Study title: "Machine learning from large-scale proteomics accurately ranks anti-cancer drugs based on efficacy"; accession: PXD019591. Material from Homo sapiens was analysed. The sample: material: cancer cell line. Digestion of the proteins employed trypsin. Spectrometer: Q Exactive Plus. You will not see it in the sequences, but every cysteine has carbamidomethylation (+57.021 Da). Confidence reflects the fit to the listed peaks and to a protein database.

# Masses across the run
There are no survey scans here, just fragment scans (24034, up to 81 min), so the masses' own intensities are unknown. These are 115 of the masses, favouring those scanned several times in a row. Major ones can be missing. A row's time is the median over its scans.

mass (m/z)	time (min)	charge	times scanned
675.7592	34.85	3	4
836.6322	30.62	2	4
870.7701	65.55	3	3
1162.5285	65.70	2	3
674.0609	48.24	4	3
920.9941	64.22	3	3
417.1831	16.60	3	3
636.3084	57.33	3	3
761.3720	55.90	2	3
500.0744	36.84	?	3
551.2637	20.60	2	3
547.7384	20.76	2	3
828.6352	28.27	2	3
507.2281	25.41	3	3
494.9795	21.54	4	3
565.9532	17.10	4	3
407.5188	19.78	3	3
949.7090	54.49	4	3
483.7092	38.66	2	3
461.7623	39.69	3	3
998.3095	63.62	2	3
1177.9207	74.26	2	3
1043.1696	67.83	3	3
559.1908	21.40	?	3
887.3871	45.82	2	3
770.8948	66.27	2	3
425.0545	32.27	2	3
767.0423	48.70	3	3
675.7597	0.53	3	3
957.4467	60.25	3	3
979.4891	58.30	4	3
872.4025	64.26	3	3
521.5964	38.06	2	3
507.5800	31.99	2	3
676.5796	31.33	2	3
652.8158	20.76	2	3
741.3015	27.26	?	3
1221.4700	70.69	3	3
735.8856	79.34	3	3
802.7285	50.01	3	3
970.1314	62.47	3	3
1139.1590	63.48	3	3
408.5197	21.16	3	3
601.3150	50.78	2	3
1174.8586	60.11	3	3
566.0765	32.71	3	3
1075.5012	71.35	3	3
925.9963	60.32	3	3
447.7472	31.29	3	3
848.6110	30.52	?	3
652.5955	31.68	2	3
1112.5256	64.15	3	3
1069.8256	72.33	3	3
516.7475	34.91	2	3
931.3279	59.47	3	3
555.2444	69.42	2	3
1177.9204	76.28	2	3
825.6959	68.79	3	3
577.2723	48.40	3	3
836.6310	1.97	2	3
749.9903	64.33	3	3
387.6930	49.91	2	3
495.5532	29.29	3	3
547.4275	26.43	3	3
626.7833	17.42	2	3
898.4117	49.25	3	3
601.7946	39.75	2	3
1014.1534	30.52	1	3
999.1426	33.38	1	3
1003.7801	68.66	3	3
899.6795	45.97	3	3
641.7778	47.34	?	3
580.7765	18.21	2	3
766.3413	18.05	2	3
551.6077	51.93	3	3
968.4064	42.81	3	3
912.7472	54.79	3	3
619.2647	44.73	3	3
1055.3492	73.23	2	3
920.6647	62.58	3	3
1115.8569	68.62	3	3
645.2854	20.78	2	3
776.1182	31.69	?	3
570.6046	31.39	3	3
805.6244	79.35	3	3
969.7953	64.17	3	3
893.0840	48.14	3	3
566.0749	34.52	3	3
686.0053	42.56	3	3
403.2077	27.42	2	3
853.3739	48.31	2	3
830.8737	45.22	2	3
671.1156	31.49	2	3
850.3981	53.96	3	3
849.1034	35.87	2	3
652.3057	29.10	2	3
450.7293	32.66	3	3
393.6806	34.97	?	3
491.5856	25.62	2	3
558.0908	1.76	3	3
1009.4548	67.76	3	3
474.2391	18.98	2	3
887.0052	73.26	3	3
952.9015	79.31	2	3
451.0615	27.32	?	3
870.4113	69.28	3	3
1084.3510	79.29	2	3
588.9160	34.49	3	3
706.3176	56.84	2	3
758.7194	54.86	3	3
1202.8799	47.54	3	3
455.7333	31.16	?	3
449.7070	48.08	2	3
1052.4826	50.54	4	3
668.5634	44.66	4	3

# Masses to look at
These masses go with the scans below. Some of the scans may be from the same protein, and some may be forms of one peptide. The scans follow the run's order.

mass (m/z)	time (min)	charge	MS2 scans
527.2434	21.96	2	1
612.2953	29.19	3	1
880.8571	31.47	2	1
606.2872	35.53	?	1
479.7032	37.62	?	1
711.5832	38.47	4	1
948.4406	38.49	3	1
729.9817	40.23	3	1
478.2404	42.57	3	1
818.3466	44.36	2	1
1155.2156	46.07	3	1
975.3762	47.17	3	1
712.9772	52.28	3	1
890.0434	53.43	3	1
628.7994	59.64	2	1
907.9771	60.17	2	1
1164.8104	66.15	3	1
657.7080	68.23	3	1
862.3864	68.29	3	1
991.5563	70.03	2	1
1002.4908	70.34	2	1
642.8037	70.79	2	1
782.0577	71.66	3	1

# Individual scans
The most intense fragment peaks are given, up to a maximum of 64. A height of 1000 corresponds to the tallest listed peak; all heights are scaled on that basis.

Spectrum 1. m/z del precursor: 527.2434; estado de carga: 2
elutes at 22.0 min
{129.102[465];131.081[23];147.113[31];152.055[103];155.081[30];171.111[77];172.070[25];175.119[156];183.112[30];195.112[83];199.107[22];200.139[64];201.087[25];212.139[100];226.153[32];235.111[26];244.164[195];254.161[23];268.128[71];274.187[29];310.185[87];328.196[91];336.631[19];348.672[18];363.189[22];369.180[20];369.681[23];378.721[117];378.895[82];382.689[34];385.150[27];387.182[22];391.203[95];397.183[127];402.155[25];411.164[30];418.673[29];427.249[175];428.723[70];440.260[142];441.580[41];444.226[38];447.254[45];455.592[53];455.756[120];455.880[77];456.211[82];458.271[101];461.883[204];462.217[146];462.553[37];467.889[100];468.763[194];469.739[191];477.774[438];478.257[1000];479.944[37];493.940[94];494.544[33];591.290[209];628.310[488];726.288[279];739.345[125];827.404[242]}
First choice: KAQPSMS[+79.9663]PK
Est. probability: 98%
Source protein: Cytoplasmic 60S subunit biogenesis factor ZNF622 (ZNF622, Q969S3)
Ions assigned: 147.113 is y1, 244.164 is y2, 411.164 is y3, 726.288 is y6, 200.139 is b2, 328.196 is b3, 129.102 is y1-H2O, 226.153 is y2-H2O, 444.226 is y4-H3PO4, 628.310 is y6-H3PO4, 418.673 is y7-H2O^2+, 827.404 is y8-H3PO4, 183.112 is b2-NH3, 310.185 is b3-H2O, 478.257 is precursor-H3PO4^2+

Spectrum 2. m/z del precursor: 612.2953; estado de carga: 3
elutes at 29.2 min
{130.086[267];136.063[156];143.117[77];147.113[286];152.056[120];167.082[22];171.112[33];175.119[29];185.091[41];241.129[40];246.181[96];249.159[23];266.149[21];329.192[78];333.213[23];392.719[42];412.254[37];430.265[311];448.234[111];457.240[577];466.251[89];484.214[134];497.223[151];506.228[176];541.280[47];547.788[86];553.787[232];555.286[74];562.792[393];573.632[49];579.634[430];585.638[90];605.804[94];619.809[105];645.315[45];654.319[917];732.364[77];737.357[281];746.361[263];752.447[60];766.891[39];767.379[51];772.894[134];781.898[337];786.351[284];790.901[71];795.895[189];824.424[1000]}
First choice: GLTRPSPDERES[+79.9663]PSVK
Est. probability: 99%
Source protein: Myocyte-specific enhancer factor 2C (MEF2C, Q06413)
Ions assigned: 147.113 is y1, 246.181 is y2, 333.213 is y3, 430.265 is y4, 506.228 is y8^2+, 171.112 is b2, 824.424 is b8, 555.286 is b10^2+, 619.809 is b11^2+, 130.086 is y1-NH3, 412.254 is y4-H2O, 392.719 is y7-H3PO4^2+, 457.240 is y8-H3PO4^2+, 497.223 is y8-H2O^2+, 654.319 is b12-H3PO4^2+, 746.361 is b14-H3PO4^2+, 786.351 is b14-H2O^2+, 795.895 is b15-H3PO4^2+, 143.117 is a2, 579.634 is precursor-H3PO4^3+, 167.082 is PS-H2O internal, 185.091 is PS internal

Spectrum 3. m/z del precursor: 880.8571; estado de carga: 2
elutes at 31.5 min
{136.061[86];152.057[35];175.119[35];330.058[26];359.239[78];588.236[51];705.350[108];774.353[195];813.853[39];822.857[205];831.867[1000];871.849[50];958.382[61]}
First choice: DSGRGDS[+79.9663]VSDSGSDALR
Est. probability: 45%
Alternatives: DSGRGDSVS[+79.9663]DSGSDALR, 40%
Source protein: Programmed cell death protein 4 (PDCD4, Q53EL6)
Ions assigned, assuming the first: 175.119 is y1, 359.239 is y3, 705.350 is y7, 588.236 is b6, 774.353 is y16-H3PO4^2+, 958.382 is b10-H3PO4, 831.867 is precursor-H3PO4^2+, 871.849 is precursor-H2O^2+

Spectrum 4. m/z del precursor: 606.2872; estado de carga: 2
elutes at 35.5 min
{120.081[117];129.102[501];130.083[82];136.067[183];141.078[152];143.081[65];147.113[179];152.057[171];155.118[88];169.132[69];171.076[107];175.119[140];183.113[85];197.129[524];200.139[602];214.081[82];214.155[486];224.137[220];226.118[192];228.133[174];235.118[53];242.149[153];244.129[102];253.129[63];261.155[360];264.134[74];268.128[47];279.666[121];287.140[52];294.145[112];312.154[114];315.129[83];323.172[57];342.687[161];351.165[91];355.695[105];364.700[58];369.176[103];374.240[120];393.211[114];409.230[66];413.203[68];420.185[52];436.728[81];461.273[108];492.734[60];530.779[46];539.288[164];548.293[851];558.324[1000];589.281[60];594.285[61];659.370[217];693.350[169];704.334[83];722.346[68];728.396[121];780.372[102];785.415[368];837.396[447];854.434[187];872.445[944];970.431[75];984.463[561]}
First choice: QLSGS[+79.9663]TPSLNK
Est. probability: 98%
Source protein: Protein furry homolog (FRY, Q5TBA9)
Ions assigned: 147.113 is y1, 261.155 is y2, 374.240 is y3, 461.273 is y4, 558.324 is y5, 279.666 is y5^2+, 659.370 is y6, 970.431 is y9, 242.149 is b2, 129.102 is y1-H2O, 244.129 is y2-NH3, 728.396 is y7-H3PO4, 364.700 is y7-H3PO4^2+, 785.415 is y8-H3PO4, 393.211 is y8-H3PO4^2+, 872.445 is y9-H3PO4, 436.728 is y9-H3PO4^2+, 224.137 is b2-H2O, 312.154 is b3-NH3, 369.176 is b4-NH3, 214.155 is a2, 200.139 is LN-CO internal, 228.133 is LN internal

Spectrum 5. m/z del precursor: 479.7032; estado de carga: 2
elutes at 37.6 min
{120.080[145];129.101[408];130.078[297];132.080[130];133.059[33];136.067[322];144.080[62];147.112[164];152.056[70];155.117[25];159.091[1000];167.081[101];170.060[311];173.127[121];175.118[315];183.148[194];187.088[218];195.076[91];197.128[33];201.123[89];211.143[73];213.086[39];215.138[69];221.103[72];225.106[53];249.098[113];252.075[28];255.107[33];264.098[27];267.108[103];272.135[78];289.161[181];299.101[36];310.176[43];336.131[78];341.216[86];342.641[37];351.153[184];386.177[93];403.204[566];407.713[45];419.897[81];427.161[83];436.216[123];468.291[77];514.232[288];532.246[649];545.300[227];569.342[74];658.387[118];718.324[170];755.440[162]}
First choice: [-17.0265]-QEWENNR
Est. probability: 99%
Source protein: Carboxypeptidase D (CPD, O75976)
Ions assigned: 175.118 is y1, 289.161 is y2, 403.204 is y3, 532.246 is y4, 718.324 is y5, 427.161 is b3, 272.135 is y2-NH3, 386.177 is y3-NH3, 514.232 is y4-H2O, 351.153 is y5-NH3^2+, 213.086 is a2, 159.091 is Imm-W

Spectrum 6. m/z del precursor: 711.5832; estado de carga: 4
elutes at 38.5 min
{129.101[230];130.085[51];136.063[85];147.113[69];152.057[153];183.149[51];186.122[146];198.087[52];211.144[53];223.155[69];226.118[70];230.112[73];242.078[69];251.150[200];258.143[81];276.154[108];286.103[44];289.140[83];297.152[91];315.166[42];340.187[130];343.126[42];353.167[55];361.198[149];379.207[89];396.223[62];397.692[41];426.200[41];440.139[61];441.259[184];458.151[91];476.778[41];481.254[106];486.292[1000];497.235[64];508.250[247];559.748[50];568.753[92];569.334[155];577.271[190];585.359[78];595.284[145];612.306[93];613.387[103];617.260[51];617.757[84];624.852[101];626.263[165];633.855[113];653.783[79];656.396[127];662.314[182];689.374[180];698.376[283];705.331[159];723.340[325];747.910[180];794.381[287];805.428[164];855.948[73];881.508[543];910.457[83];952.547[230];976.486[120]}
First choice: HLQESQAGS[+79.9663]DTDVEEGKAPQAVPLEK
Est. probability: 95%
Source protein: Mediator of DNA damage checkpoint protein 1 (MDC1, Q14676)
Ions assigned: 147.113 is y1, 276.154 is y2, 486.292 is y4, 585.359 is y5, 656.396 is y6, 881.508 is y8, 441.259 is y8^2+, 952.547 is y9, 476.778 is y9^2+, 569.334 is y11^2+, 633.855 is y12^2+, 698.376 is y13^2+, 747.910 is y14^2+, 805.428 is y15^2+, 855.948 is y16^2+, 251.150 is b2, 379.207 is b3, 508.250 is b4, 595.284 is b5, 723.340 is b6, 794.381 is b7, 397.692 is b7^2+, 426.200 is b8^2+, 129.101 is y1-H2O, 130.085 is y1-NH3, 258.143 is y2-H2O, 624.852 is y12-H2O^2+, 689.374 is y13-H2O^2+, 976.486 is y19-H3PO4^2+, 361.198 is b3-H2O, 577.271 is b5-H2O, 289.140 is b5-H2O^2+, 705.331 is b6-H2O, 353.167 is b6-H2O^2+, 568.753 is b11-H3PO4^2+, 626.263 is b12-H3PO4^2+, 223.155 is a2, 183.149 is PL-CO internal, 186.122 is GK internal, 211.144 is PL internal, 226.118 is PQ internal, 315.166 is EGK internal, 340.187 is PLE internal, 396.223 is PQAV internal

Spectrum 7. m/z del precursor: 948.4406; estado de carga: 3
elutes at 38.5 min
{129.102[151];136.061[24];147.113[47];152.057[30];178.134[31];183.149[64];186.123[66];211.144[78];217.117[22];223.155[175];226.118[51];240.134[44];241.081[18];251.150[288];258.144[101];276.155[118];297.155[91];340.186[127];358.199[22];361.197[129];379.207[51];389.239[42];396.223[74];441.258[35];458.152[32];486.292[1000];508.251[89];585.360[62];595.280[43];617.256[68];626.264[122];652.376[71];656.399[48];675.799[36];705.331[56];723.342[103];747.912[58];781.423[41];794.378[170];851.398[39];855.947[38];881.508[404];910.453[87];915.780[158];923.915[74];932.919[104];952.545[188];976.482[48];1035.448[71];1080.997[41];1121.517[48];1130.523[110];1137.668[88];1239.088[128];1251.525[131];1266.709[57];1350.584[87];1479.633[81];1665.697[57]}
The same neutral mass as scan 6, at another charge and at about the same time. The peaks in common include scan 6's y4, y5, y6, y8, y8^2+, y9, y14^2+ and y16^2+.
First choice: HLQESQAGS[+79.9663]DTDVEEGKAPQAVPLEK
Est. probability: 95%
Source protein: Mediator of DNA damage checkpoint protein 1 (MDC1, Q14676)
Ions assigned: 147.113 is y1, 276.155 is y2, 389.239 is y3, 486.292 is y4, 585.360 is y5, 656.399 is y6, 881.508 is y8, 441.258 is y8^2+, 952.545 is y9, 1137.668 is y11, 1266.709 is y12, 747.912 is y14^2+, 855.947 is y16^2+, 251.150 is b2, 379.207 is b3, 508.251 is b4, 595.280 is b5, 723.342 is b6, 794.378 is b7, 851.398 is b8, 129.102 is y1-H2O, 258.144 is y2-H2O, 976.482 is y19-H3PO4^2+, 361.197 is b3-H2O, 705.331 is b6-H2O, 1035.448 is b10-H3PO4, 1251.525 is b12-H3PO4, 626.264 is b12-H3PO4^2+, 1350.584 is b13-H3PO4, 675.799 is b13-H3PO4^2+, 1479.633 is b14-H3PO4, 1665.697 is b16-H3PO4, 932.919 is b18-H3PO4^2+, 1080.997 is b21-H3PO4^2+, 1130.523 is b22-H3PO4^2+, 223.155 is a2, 915.780 is precursor-H3PO4^3+, 183.149 is PL-CO internal, 186.123 is GK internal, 211.144 is PL internal, 226.118 is PQ internal, 297.155 is APQ internal, 340.186 is PLE internal, 396.223 is PQAV internal

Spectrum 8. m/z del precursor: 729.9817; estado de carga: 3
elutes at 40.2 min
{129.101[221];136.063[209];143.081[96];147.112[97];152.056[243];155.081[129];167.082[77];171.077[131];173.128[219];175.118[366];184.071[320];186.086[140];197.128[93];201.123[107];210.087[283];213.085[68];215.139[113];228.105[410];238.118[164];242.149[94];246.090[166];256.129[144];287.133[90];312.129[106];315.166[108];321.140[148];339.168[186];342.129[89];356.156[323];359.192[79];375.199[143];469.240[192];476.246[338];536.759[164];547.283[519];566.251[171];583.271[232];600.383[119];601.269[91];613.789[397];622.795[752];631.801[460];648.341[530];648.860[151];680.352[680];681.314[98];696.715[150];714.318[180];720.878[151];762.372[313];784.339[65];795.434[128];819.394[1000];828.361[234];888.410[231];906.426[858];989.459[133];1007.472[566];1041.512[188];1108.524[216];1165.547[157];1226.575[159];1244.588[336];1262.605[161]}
First choice: S[+79.9663]TGQLNMNPGTTSGNTATAER
Est. probability: 55%
Alternatives: ST[+79.9663]GQLNMNPGTTSGNTATAER, 40%
Source protein: Protein furry homolog (FRY, Q5TBA9)
Ions assigned, assuming the first: 175.118 is y1, 375.199 is y3, 476.246 is y4, 547.283 is y5, 762.372 is y7, 819.394 is y8, 906.426 is y9, 1007.472 is y10, 1108.524 is y11, 1165.547 is y12, 583.271 is y12^2+, 1262.605 is y13, 631.801 is y13^2+, 287.133 is y2-NH3, 888.410 is y9-H2O, 989.459 is y10-H2O, 1244.588 is y13-H2O, 622.795 is y13-H2O^2+, 171.077 is b2-H3PO4, 356.156 is b4-H3PO4, 469.240 is b5-H3PO4, 714.318 is b7-H3PO4, 828.361 is b8-H3PO4, 155.081 is PG internal, 186.086 is GQ internal, 238.118 is PGT-H2O internal, 242.149 is QL internal, 246.090 is NM internal, 256.129 is PGT internal

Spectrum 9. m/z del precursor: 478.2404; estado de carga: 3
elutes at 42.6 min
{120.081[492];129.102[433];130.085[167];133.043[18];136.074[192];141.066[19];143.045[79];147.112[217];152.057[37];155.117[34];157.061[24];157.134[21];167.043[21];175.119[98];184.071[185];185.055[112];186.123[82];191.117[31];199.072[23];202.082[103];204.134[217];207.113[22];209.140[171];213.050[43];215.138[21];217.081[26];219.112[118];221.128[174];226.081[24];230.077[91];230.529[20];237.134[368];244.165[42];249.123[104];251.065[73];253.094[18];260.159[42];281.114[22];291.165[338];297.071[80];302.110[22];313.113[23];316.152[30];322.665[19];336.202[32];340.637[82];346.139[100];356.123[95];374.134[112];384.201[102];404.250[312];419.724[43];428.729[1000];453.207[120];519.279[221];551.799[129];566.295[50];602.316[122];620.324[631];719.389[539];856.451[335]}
First choice: NDTFVHVTDLSGK
Est. probability: 99%
Source protein: Small ribosomal subunit protein uS11 (RPS14, P62263)
Ions assigned: 147.112 is y1, 204.134 is y2, 291.165 is y3, 404.250 is y4, 519.279 is y5, 620.324 is y6, 719.389 is y7, 856.451 is y8, 428.729 is y8^2+, 551.799 is y10^2+, 602.316 is y11^2+, 230.077 is b2, 129.102 is y1-H2O, 130.085 is y1-NH3, 186.123 is y2-H2O, 419.724 is y8-H2O^2+, 213.050 is b2-NH3, 313.113 is b3-H2O, 202.082 is a2, 199.072 is DT-H2O internal, 209.140 is VH-CO internal, 217.081 is DT internal, 221.128 is TF-CO internal, 237.134 is VH internal, 249.123 is TF internal, 316.152 is VTD internal, 336.202 is VHV internal, 384.201 is FVH internal, 453.207 is HVTD internal, 120.081 is Imm-F

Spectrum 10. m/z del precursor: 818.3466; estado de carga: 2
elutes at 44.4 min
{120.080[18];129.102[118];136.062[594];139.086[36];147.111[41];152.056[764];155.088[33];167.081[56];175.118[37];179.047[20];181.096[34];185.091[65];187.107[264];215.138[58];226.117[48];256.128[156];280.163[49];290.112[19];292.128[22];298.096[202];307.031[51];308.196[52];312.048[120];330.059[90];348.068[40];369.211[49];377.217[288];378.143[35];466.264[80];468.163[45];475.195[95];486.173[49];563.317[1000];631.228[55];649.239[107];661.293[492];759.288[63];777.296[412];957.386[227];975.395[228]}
First choice: HCSTYQPTPPLS[+79.9663]PA
Est. probability: 99%
Source protein: Sentrin-specific protease 6 (SENP6, Q9GZR1)
Ions assigned: 187.107 is y2, 661.293 is y6, 298.096 is b2, 486.173 is b4, 649.239 is b5, 777.296 is b6, 975.395 is b8, 256.128 is y3-H3PO4, 369.211 is y4-H3PO4, 466.264 is y5-H3PO4, 563.317 is y6-H3PO4, 468.163 is b4-H2O, 631.228 is b5-H2O, 759.288 is b6-H2O, 957.386 is b8-H2O, 226.117 is QP internal, 292.128 is YQ internal, 308.196 is PPL internal, 378.143 is PLS[+79.9663] internal, 475.195 is PPLS[+79.9663] internal

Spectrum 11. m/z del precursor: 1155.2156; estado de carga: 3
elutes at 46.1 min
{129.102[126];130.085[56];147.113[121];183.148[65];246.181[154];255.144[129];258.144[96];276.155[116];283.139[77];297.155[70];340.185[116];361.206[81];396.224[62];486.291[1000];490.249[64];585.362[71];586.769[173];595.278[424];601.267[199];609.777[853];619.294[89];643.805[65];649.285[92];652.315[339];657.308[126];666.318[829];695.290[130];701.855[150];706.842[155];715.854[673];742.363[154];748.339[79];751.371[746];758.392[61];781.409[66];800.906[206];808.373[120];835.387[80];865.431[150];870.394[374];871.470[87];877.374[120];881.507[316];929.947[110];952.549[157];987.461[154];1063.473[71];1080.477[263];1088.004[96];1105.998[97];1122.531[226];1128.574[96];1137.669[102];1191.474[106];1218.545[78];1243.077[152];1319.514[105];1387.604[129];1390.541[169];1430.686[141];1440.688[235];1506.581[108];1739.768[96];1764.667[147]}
First choice: GPGAPGLAHLQES[+79.9663]QAGSDTDVEEGKAPQAVPLEK
Est. probability: 45%
Alternatives: GPGAPGLAHLQESQAGS[+79.9663]DTDVEEGKAPQAVPLEK, 35%; GPGAPGLAHLQESQAGSDT[+79.9663]DVEEGKAPQAVPLEK, 10%
Source protein: Mediator of DNA damage checkpoint protein 1 (MDC1, Q14676)
Ions assigned, assuming the first: 147.113 is y1, 276.155 is y2, 486.291 is y4, 585.362 is y5, 881.507 is y8, 952.549 is y9, 1137.669 is y11, 283.139 is b4, 758.392 is b9, 871.470 is b10, 1128.574 is b12, 877.374 is b18^2+, 129.102 is y1-H2O, 130.085 is y1-NH3, 258.144 is y2-H2O, 1243.077 is b26-H3PO4^2+, 1440.688 is b30-H3PO4^2+, 255.144 is a4, 297.155 is APQ internal, 340.185 is PLE internal, 396.224 is PQAV internal

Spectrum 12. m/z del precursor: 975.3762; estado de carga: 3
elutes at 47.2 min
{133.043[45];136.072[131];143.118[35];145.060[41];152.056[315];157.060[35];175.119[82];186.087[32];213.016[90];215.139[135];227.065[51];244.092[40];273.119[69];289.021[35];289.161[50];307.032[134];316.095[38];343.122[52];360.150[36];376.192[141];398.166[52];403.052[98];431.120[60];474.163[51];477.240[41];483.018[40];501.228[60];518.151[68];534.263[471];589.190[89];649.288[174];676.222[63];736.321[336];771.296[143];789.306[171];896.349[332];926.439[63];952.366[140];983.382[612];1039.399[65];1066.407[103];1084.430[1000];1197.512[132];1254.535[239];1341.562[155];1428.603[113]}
First choice: ASDS[+79.9663]MDSLYSGQSSSSGITSCSDGTSNR
Est. probability: 45%
Alternatives: AS[+79.9663]DSMDSLYSGQSSSSGITSCSDGTSNR, 40%; ASDSMDS[+79.9663]LYSGQSSSSGITSCSDGTSNR, 10%
Source protein: SAM domain-containing protein SAMSN-1 (SAMSN1, Q9NSI8)
Ions assigned, assuming the first: 175.119 is y1, 289.161 is y2, 376.192 is y3, 477.240 is y4, 534.263 is y5, 649.288 is y6, 736.321 is y7, 896.349 is y8, 983.382 is y9, 1084.430 is y10, 1197.512 is y11, 1254.535 is y12, 1341.562 is y13, 1428.603 is y14, 360.150 is y7-NH3^2+, 343.122 is b4-H3PO4, 474.163 is b5-H3PO4, 589.190 is b6-H3PO4, 676.222 is b7-H3PO4, 789.306 is b8-H3PO4, 952.366 is b9-H3PO4, 1039.399 is b10-H3PO4, 145.060 is SG internal, 186.087 is GQ internal, 215.139 is IT internal, 273.119 is SGQ internal, 133.043 is Imm-C(cam)

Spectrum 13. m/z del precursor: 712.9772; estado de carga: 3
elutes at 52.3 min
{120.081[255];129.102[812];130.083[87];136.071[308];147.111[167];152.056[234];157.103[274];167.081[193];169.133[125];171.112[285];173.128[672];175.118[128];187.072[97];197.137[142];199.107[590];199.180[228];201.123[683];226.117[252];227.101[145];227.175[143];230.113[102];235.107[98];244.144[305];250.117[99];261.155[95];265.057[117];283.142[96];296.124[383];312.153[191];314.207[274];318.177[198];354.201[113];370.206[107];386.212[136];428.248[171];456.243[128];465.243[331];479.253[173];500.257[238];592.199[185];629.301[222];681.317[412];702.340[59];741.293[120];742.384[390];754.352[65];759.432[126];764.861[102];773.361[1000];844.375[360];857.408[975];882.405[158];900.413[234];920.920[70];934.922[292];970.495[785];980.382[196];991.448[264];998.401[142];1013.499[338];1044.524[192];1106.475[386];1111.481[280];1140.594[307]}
First choice: TPS[+79.9663]PEPVDKDFYSEFGNK
Est. probability: 99%
Source protein: Nischarin (NISCH, Q9Y2I1)
Ions assigned: 147.111 is y1, 261.155 is y2, 318.177 is y3, 465.243 is y4, 681.317 is y6, 844.375 is y7, 991.448 is y8, 1106.475 is y9, 773.361 is y13^2+, 199.107 is b2, 592.199 is b5, 129.102 is y1-H2O, 920.920 is y16-H3PO4^2+, 171.112 is a2, 312.153 is PVD internal, 702.340 is PVDKDF internal, 120.081 is Imm-F

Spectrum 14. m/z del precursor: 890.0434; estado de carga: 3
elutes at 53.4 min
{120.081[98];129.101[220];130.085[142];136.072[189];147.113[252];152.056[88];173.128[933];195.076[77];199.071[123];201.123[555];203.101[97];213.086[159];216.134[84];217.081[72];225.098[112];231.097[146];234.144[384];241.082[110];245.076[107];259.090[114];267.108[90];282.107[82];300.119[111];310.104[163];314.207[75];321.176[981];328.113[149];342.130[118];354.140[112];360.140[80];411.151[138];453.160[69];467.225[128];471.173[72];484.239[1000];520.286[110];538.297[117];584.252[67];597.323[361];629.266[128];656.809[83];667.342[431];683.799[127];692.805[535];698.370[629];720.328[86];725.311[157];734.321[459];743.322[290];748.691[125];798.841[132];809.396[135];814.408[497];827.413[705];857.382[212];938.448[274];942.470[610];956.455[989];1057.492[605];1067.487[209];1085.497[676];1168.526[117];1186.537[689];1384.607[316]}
First choice: SLLSHEFQDET[+79.9663]DTEEETLYSSK
Est. probability: 70%
Alternatives: SLLSHEFQDETDT[+79.9663]EEETLYSSK, 30%
Source protein: Carboxypeptidase D (CPD, O75976)
Ions assigned, assuming the first: 147.113 is y1, 234.144 is y2, 321.176 is y3, 484.239 is y4, 597.323 is y5, 698.370 is y6, 827.413 is y7, 956.455 is y8, 1085.497 is y9, 201.123 is b2, 314.207 is b3, 538.297 is b5, 667.342 is b6, 814.408 is b7, 942.470 is b8, 1057.492 is b9, 1186.537 is b10, 129.101 is y1-H2O, 130.085 is y1-NH3, 216.134 is y2-H2O, 809.396 is y7-H2O, 938.448 is y8-H2O, 1067.487 is y9-H2O, 520.286 is b5-H2O, 1168.526 is b10-H2O, 1384.607 is b12-H3PO4, 692.805 is b12-H3PO4^2+, 743.322 is b13-H3PO4^2+, 173.128 is a2, 857.382 is precursor-H3PO4^3+, 199.071 is DT-H2O internal, 203.101 is TE-CO internal, 213.086 is TE-H2O internal, 217.081 is DT internal, 225.098 is SH internal, 231.097 is TE internal, 241.082 is EE-H2O internal, 245.076 is DE internal, 259.090 is EE internal, 267.108 is HE internal, 342.130 is TEE-H2O internal, 354.140 is SHE internal, 360.140 is TEE internal, 467.225 is LSHE internal, 120.081 is Imm-F

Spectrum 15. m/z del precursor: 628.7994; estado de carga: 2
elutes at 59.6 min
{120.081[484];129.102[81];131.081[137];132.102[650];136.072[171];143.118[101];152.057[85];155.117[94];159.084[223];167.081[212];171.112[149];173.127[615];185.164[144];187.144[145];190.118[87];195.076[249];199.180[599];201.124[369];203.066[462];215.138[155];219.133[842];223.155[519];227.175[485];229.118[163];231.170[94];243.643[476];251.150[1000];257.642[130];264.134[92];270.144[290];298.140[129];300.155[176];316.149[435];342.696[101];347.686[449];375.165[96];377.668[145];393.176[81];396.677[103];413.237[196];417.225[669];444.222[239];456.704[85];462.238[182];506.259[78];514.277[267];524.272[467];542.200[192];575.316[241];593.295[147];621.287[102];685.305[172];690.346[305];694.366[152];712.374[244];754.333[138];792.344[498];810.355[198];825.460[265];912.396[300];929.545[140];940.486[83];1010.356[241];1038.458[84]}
First choice: HLPS[+79.9663]PPTLDSI
Est. probability: 99%
Source protein: DDB1- and CUL4-associated factor 1 (DCAF1, Q9Y4B6)
Ions assigned: 132.102 is y1, 219.133 is y2, 251.150 is b2, 810.355 is b7, 1038.458 is b9, 201.124 is y2-H2O, 316.149 is y3-H2O, 417.225 is b4-H3PO4, 514.277 is b5-H3PO4, 257.642 is b5-H3PO4^2+, 712.374 is b7-H3PO4, 792.344 is b7-H2O, 396.677 is b7-H2O^2+, 825.460 is b8-H3PO4, 413.237 is b8-H3PO4^2+, 940.486 is b9-H3PO4, 223.155 is a2, 524.272 is PPTLD internal

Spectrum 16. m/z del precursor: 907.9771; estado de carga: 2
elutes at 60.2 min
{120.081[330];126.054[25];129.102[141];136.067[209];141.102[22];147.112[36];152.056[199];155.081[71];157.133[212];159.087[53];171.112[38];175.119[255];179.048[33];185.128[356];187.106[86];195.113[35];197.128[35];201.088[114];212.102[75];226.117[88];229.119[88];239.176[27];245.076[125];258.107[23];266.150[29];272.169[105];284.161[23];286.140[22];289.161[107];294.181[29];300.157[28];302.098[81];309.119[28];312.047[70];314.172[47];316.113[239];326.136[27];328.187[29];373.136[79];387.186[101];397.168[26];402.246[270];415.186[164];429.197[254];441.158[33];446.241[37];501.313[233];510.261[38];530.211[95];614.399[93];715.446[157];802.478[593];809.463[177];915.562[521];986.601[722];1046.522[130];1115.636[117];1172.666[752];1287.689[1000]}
First choice: IAEDVDGEALSTLVLNR
Est. probability: 99%
Source protein: 60 kDa heat shock protein, mitochondrial (HSPD1, P10809)
Ions assigned: 175.119 is y1, 289.161 is y2, 402.246 is y3, 501.313 is y4, 614.399 is y5, 715.446 is y6, 802.478 is y7, 915.562 is y8, 986.601 is y9, 1115.636 is y10, 1172.666 is y11, 1287.689 is y12, 185.128 is b2, 314.172 is b3, 429.197 is b4, 510.261 is b5-H2O, 157.133 is a2, 201.088 is AE internal, 245.076 is ED internal, 258.107 is GEA internal, 302.098 is DGE internal, 316.113 is AED internal, 373.136 is DGEA internal

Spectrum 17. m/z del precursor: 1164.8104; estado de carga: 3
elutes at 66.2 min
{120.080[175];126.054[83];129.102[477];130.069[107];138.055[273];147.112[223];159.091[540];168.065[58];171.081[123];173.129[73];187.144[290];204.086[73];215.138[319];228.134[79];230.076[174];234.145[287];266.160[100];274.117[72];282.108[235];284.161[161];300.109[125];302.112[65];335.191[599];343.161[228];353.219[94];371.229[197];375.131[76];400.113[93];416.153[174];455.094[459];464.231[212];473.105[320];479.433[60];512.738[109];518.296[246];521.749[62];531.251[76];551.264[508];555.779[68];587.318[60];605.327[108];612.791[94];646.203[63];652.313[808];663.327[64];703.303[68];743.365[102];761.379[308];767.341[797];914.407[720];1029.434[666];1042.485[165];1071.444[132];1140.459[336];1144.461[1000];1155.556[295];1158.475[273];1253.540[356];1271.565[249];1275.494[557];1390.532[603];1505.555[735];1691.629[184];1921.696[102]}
First choice: KLEFSSS[+79.9663]PDSLSTINDWDDMDDFDTSETSK
Est. probability: 75%
Alternatives: KLEFSS[+79.9663]SPDSLSTINDWDDMDDFDTSETSK, 20%
Source protein: RecQ-like DNA helicase BLM (BLM, P54132)
Ions assigned, assuming the first: 147.112 is y1, 234.145 is y2, 335.191 is y3, 464.231 is y4, 551.264 is y5, 652.313 is y6, 767.341 is y7, 914.407 is y8, 1029.434 is y9, 1144.461 is y10, 1275.494 is y11, 1390.532 is y12, 1505.555 is y13, 1691.629 is y14, 371.229 is b3, 518.296 is b4, 605.327 is b5, 1071.444 is b9, 1158.475 is b10, 1271.565 is b11, 129.102 is y1-H2O, 353.219 is b3-H2O, 587.318 is b5-H2O, 761.379 is b7-H3PO4, 1140.459 is b10-H2O, 1253.540 is b11-H2O, 187.144 is TI-CO internal, 215.138 is TI internal, 228.134 is IN internal, 230.076 is ND internal, 274.117 is DW-CO internal, 302.112 is DW internal, 343.161 is IND internal, 416.153 is NDW internal, 120.080 is Imm-F, 159.091 is Imm-W

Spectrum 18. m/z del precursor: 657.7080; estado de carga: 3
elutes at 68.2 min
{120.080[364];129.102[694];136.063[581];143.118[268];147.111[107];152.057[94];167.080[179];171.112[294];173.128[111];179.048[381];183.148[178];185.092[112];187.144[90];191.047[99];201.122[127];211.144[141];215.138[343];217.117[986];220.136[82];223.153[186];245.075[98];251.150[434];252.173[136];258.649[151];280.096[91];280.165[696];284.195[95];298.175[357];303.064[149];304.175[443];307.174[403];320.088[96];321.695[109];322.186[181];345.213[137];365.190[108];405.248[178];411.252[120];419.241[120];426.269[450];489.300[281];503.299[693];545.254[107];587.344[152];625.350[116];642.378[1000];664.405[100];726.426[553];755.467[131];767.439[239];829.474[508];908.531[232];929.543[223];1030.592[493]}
First choice: HLAPPPLLS[+79.9663]PLLPSIKPT
Est. probability: 99%
Source protein: Mediator of DNA damage checkpoint protein 1 (MDC1, Q14676)
Ions assigned: 217.117 is y2, 345.213 is y3, 642.378 is y6, 321.695 is y6^2+, 755.467 is y7, 251.150 is b2, 322.186 is b3, 419.241 is b4, 258.649 is b5^2+, 307.174 is b6^2+, 726.426 is b7, 625.350 is y6-NH3, 426.269 is y8-NH3^2+, 304.175 is b3-H2O, 201.122 is b4-H2O^2+, 298.175 is b6-H2O^2+, 411.252 is b8-H2O^2+, 908.531 is b9-H3PO4, 503.299 is b10-H3PO4^2+, 223.153 is a2, 167.080 is PS-H2O internal, 183.148 is PL-CO internal, 185.092 is PS internal, 211.144 is PL internal, 405.248 is PPPL internal

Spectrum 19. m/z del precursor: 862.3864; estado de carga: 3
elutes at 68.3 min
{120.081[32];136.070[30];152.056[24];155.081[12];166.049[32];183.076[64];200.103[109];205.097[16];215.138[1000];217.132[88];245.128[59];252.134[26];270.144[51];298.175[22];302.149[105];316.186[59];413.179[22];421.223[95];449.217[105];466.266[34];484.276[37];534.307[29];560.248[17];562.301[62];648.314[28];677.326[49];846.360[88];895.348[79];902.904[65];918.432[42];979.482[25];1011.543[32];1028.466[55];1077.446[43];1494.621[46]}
First choice: AQPFGFIDS[+79.9663]DTDAEEERIPATPV
Est. probability: 55%
Alternatives: AQPFGFIDSDT[+79.9663]DAEEERIPATPV, 30%
Source protein: Mediator of DNA damage checkpoint protein 1 (MDC1, Q14676)
Ions assigned, assuming the first: 215.138 is y2, 316.186 is y3, 484.276 is y5, 1011.543 is y9, 200.103 is b2, 648.314 is b6, 298.175 is y3-H2O, 466.266 is y5-H2O, 846.360 is y15-H2O^2+, 183.076 is b2-NH3, 205.097 is FG internal, 217.132 is PF-CO internal, 245.128 is PF internal, 252.134 is PAT-H2O internal, 270.144 is PAT internal, 302.149 is PFG internal, 449.217 is PFGF internal, 562.301 is PFGFI internal, 677.326 is PFGFID internal, 120.081 is Imm-F

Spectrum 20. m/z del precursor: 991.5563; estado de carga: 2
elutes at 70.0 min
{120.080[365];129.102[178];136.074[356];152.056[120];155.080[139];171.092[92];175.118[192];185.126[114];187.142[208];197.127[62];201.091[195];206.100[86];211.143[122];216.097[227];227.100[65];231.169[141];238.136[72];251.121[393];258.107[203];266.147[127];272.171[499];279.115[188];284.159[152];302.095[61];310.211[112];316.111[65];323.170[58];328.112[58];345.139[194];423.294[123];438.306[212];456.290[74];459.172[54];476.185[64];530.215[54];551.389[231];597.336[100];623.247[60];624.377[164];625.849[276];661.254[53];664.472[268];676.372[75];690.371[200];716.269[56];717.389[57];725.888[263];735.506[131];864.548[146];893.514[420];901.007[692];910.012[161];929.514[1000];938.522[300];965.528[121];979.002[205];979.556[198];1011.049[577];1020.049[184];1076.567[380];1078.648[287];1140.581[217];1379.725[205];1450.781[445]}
First choice: KPLVIIAEDVDGEALSTLV
Est. probability: 99%
Source protein: 60 kDa heat shock protein, mitochondrial (HSPD1, P10809)
Ions assigned: 231.169 is y2, 438.306 is b4, 551.389 is b5, 664.472 is b6, 735.506 is b7, 864.548 is b8, 1078.648 is b10, 597.336 is b11^2+, 625.849 is b12^2+, 1379.725 is b13, 690.371 is b13^2+, 1450.781 is b14, 725.888 is b14^2+, 258.107 is GEA internal, 302.095 is DGE internal, 310.211 is PLV internal, 316.111 is AED internal, 423.294 is PLVI internal, 459.172 is EDVD internal

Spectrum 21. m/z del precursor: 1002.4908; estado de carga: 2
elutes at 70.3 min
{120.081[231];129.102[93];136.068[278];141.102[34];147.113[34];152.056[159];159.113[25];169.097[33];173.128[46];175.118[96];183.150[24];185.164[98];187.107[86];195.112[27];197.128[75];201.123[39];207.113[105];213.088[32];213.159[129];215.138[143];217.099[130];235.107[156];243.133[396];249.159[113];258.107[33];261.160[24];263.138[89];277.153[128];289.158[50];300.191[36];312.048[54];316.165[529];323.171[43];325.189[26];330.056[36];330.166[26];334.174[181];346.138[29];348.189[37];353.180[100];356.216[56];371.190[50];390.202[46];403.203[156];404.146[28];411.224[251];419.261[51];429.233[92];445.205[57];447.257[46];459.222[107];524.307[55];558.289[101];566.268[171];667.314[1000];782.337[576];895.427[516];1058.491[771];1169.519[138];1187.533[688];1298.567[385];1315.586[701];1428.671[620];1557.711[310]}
First choice: FSVLELQEYLDTYNNR
Est. probability: 99%
Source protein: Protein furry homolog (FRY, Q5TBA9)
Ions assigned: 175.118 is y1, 289.158 is y2, 403.203 is y3, 566.268 is y4, 667.314 is y5, 782.337 is y6, 895.427 is y7, 1058.491 is y8, 1187.533 is y9, 1315.586 is y10, 1428.671 is y11, 1557.711 is y12, 235.107 is b2, 334.174 is b3, 447.257 is b4, 1169.519 is y9-H2O, 1298.567 is y10-NH3, 217.099 is b2-H2O, 316.165 is b3-H2O, 558.289 is b5-H2O, 207.113 is a2, 419.261 is a4, 159.113 is SV-CO internal, 169.097 is SV-H2O internal, 185.164 is VL-CO internal, 187.107 is SV internal, 213.159 is VL internal, 215.138 is LE-CO internal, 243.133 is LE internal, 249.159 is YL-CO internal, 258.107 is QE internal, 277.153 is YL internal, 300.191 is SVL internal, 330.166 is LDT internal, 353.180 is ELQ-H2O internal, 356.216 is LEL internal, 371.190 is ELQ internal, 429.233 is SVLE internal, 120.081 is Imm-F

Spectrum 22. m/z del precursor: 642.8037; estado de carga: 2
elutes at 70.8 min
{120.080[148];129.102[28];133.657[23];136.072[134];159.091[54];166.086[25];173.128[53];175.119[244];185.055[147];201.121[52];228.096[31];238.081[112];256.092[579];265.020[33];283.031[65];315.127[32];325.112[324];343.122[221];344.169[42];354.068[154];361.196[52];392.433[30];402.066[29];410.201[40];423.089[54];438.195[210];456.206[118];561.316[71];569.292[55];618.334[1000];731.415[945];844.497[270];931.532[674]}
First choice: S[+79.9663]DASLLGSLWR
Est. probability: 99%
Source protein: RecQ-like DNA helicase BLM (BLM, P54132)
Ions assigned: 175.119 is y1, 361.196 is y2, 561.316 is y4, 618.334 is y5, 731.415 is y6, 844.497 is y7, 931.532 is y8, 283.031 is b2, 354.068 is b3, 344.169 is y2-NH3, 185.055 is b2-H3PO4, 265.020 is b2-H2O, 256.092 is b3-H3PO4, 343.122 is b4-H3PO4, 423.089 is b4-H2O, 456.206 is b5-H3PO4, 569.292 is b6-H3PO4, 173.128 is SL-CO internal, 201.121 is SL internal, 159.091 is Imm-W

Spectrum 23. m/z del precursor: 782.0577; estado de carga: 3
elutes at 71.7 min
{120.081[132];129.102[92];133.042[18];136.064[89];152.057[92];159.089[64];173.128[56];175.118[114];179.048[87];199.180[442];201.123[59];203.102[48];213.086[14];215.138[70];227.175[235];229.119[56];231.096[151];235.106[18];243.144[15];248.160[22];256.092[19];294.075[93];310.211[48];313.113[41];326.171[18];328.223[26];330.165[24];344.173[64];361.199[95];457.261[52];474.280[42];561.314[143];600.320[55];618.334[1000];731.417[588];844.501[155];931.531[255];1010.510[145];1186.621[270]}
Compared with scan 22, the neutral mass is about 1059.56 Da heavier. Recurring here: scan 22's y1, y2, y4, y5, y6, y7 and y8.
First choice: LLTEVDFNKS[+79.9663]DASLLGSLWR
Est. probability: 98%
Source protein: RecQ-like DNA helicase BLM (BLM, P54132)
Ions assigned: 175.118 is y1, 361.199 is y2, 474.280 is y3, 561.314 is y4, 618.334 is y5, 731.417 is y6, 844.501 is y7, 931.531 is y8, 227.175 is b2, 328.223 is b3, 457.261 is b4, 344.173 is y2-NH3, 600.320 is y5-H2O, 1186.621 is y11-H3PO4, 1010.510 is y18-H3PO4^2+, 310.211 is b3-H2O, 199.180 is a2, 173.128 is SL-CO internal, 201.123 is SL internal, 203.102 is TE-CO internal, 213.086 is TE-H2O internal, 215.138 is LT internal, 229.119 is EV internal, 231.096 is TE internal, 243.144 is NK internal, 330.165 is TEV internal, 120.081 is Imm-F, 159.089 is Imm-W

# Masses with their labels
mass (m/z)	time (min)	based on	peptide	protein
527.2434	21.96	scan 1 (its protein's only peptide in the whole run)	KAQPSMS[+79.9663]PK	ZNF622 (rests on one peptide)
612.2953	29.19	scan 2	GLTRPSPDERES[+79.9663]PSVK	MEF2C
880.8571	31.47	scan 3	DSGRGDS[+79.9663]VSDSGSDALR (site uncertain)	PDCD4
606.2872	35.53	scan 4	QLSGS[+79.9663]TPSLNK	FRY
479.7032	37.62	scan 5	[-17.0265]-QEWENNR	CPD
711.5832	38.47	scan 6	HLQESQAGS[+79.9663]DTDVEEGKAPQAVPLEK	MDC1
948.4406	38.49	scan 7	HLQESQAGS[+79.9663]DTDVEEGKAPQAVPLEK	MDC1
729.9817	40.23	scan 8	S[+79.9663]TGQLNMNPGTTSGNTATAER (site uncertain)	FRY
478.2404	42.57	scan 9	NDTFVHVTDLSGK	RPS14
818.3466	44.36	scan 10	HCSTYQPTPPLS[+79.9663]PA	SENP6
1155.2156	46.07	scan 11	GPGAPGLAHLQES[+79.9663]QAGSDTDVEEGKAPQAVPLEK (site uncertain)	MDC1
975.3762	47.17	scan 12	ASDS[+79.9663]MDSLYSGQSSSSGITSCSDGTSNR (site uncertain)	SAMSN1
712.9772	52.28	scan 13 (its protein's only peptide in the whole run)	TPS[+79.9663]PEPVDKDFYSEFGNK	NISCH (rests on one peptide)
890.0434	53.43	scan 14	SLLSHEFQDET[+79.9663]DTEEETLYSSK (site uncertain)	CPD
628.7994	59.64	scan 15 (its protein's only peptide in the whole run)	HLPS[+79.9663]PPTLDSI	DCAF1 (rests on one peptide)
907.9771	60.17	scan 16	IAEDVDGEALSTLVLNR	HSPD1
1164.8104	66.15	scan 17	KLEFSSS[+79.9663]PDSLSTINDWDDMDDFDTSETSK (site uncertain)	BLM
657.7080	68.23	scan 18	HLAPPPLLS[+79.9663]PLLPSIKPT	MDC1
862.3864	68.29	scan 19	AQPFGFIDS[+79.9663]DTDAEEERIPATPV (site uncertain)	MDC1
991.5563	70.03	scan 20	KPLVIIAEDVDGEALSTLV	HSPD1
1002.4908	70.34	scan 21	FSVLELQEYLDTYNNR	FRY
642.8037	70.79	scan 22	S[+79.9663]DASLLGSLWR	BLM
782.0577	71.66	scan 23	LLTEVDFNKS[+79.9663]DASLLGSLWR	BLM

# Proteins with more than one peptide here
- Scans 4, 8 and 21: 3 peptides of Protein furry homolog (FRY, Q5TBA9). These scans cover residues 1955-1975, 2503-2513 and 2774-2789 of its 3013 residues.
- Scans 5 and 14: 2 peptides of Carboxypeptidase D (CPD, O75976). These scans cover residues 364-370 and 1358-1379 of its 1380 residues.
- Scans 6, 7, 11, 18 and 19: 4 peptides of Mediator of DNA damage checkpoint protein 1 (MDC1, Q14676). These scans cover residues 321-343, 360-393 and 1060-1077 of its 2089 residues.
- Scans 16 and 20: 2 peptides of 60 kDa heat shock protein, mitochondrial (HSPD1, P10809). These scans cover residues 269-290 of its 573 residues.
- Scans 17, 22 and 23: 3 peptides of RecQ-like DNA helicase BLM (BLM, P54132). These scans cover residues 138-167 and 410-429 of its 1417 residues.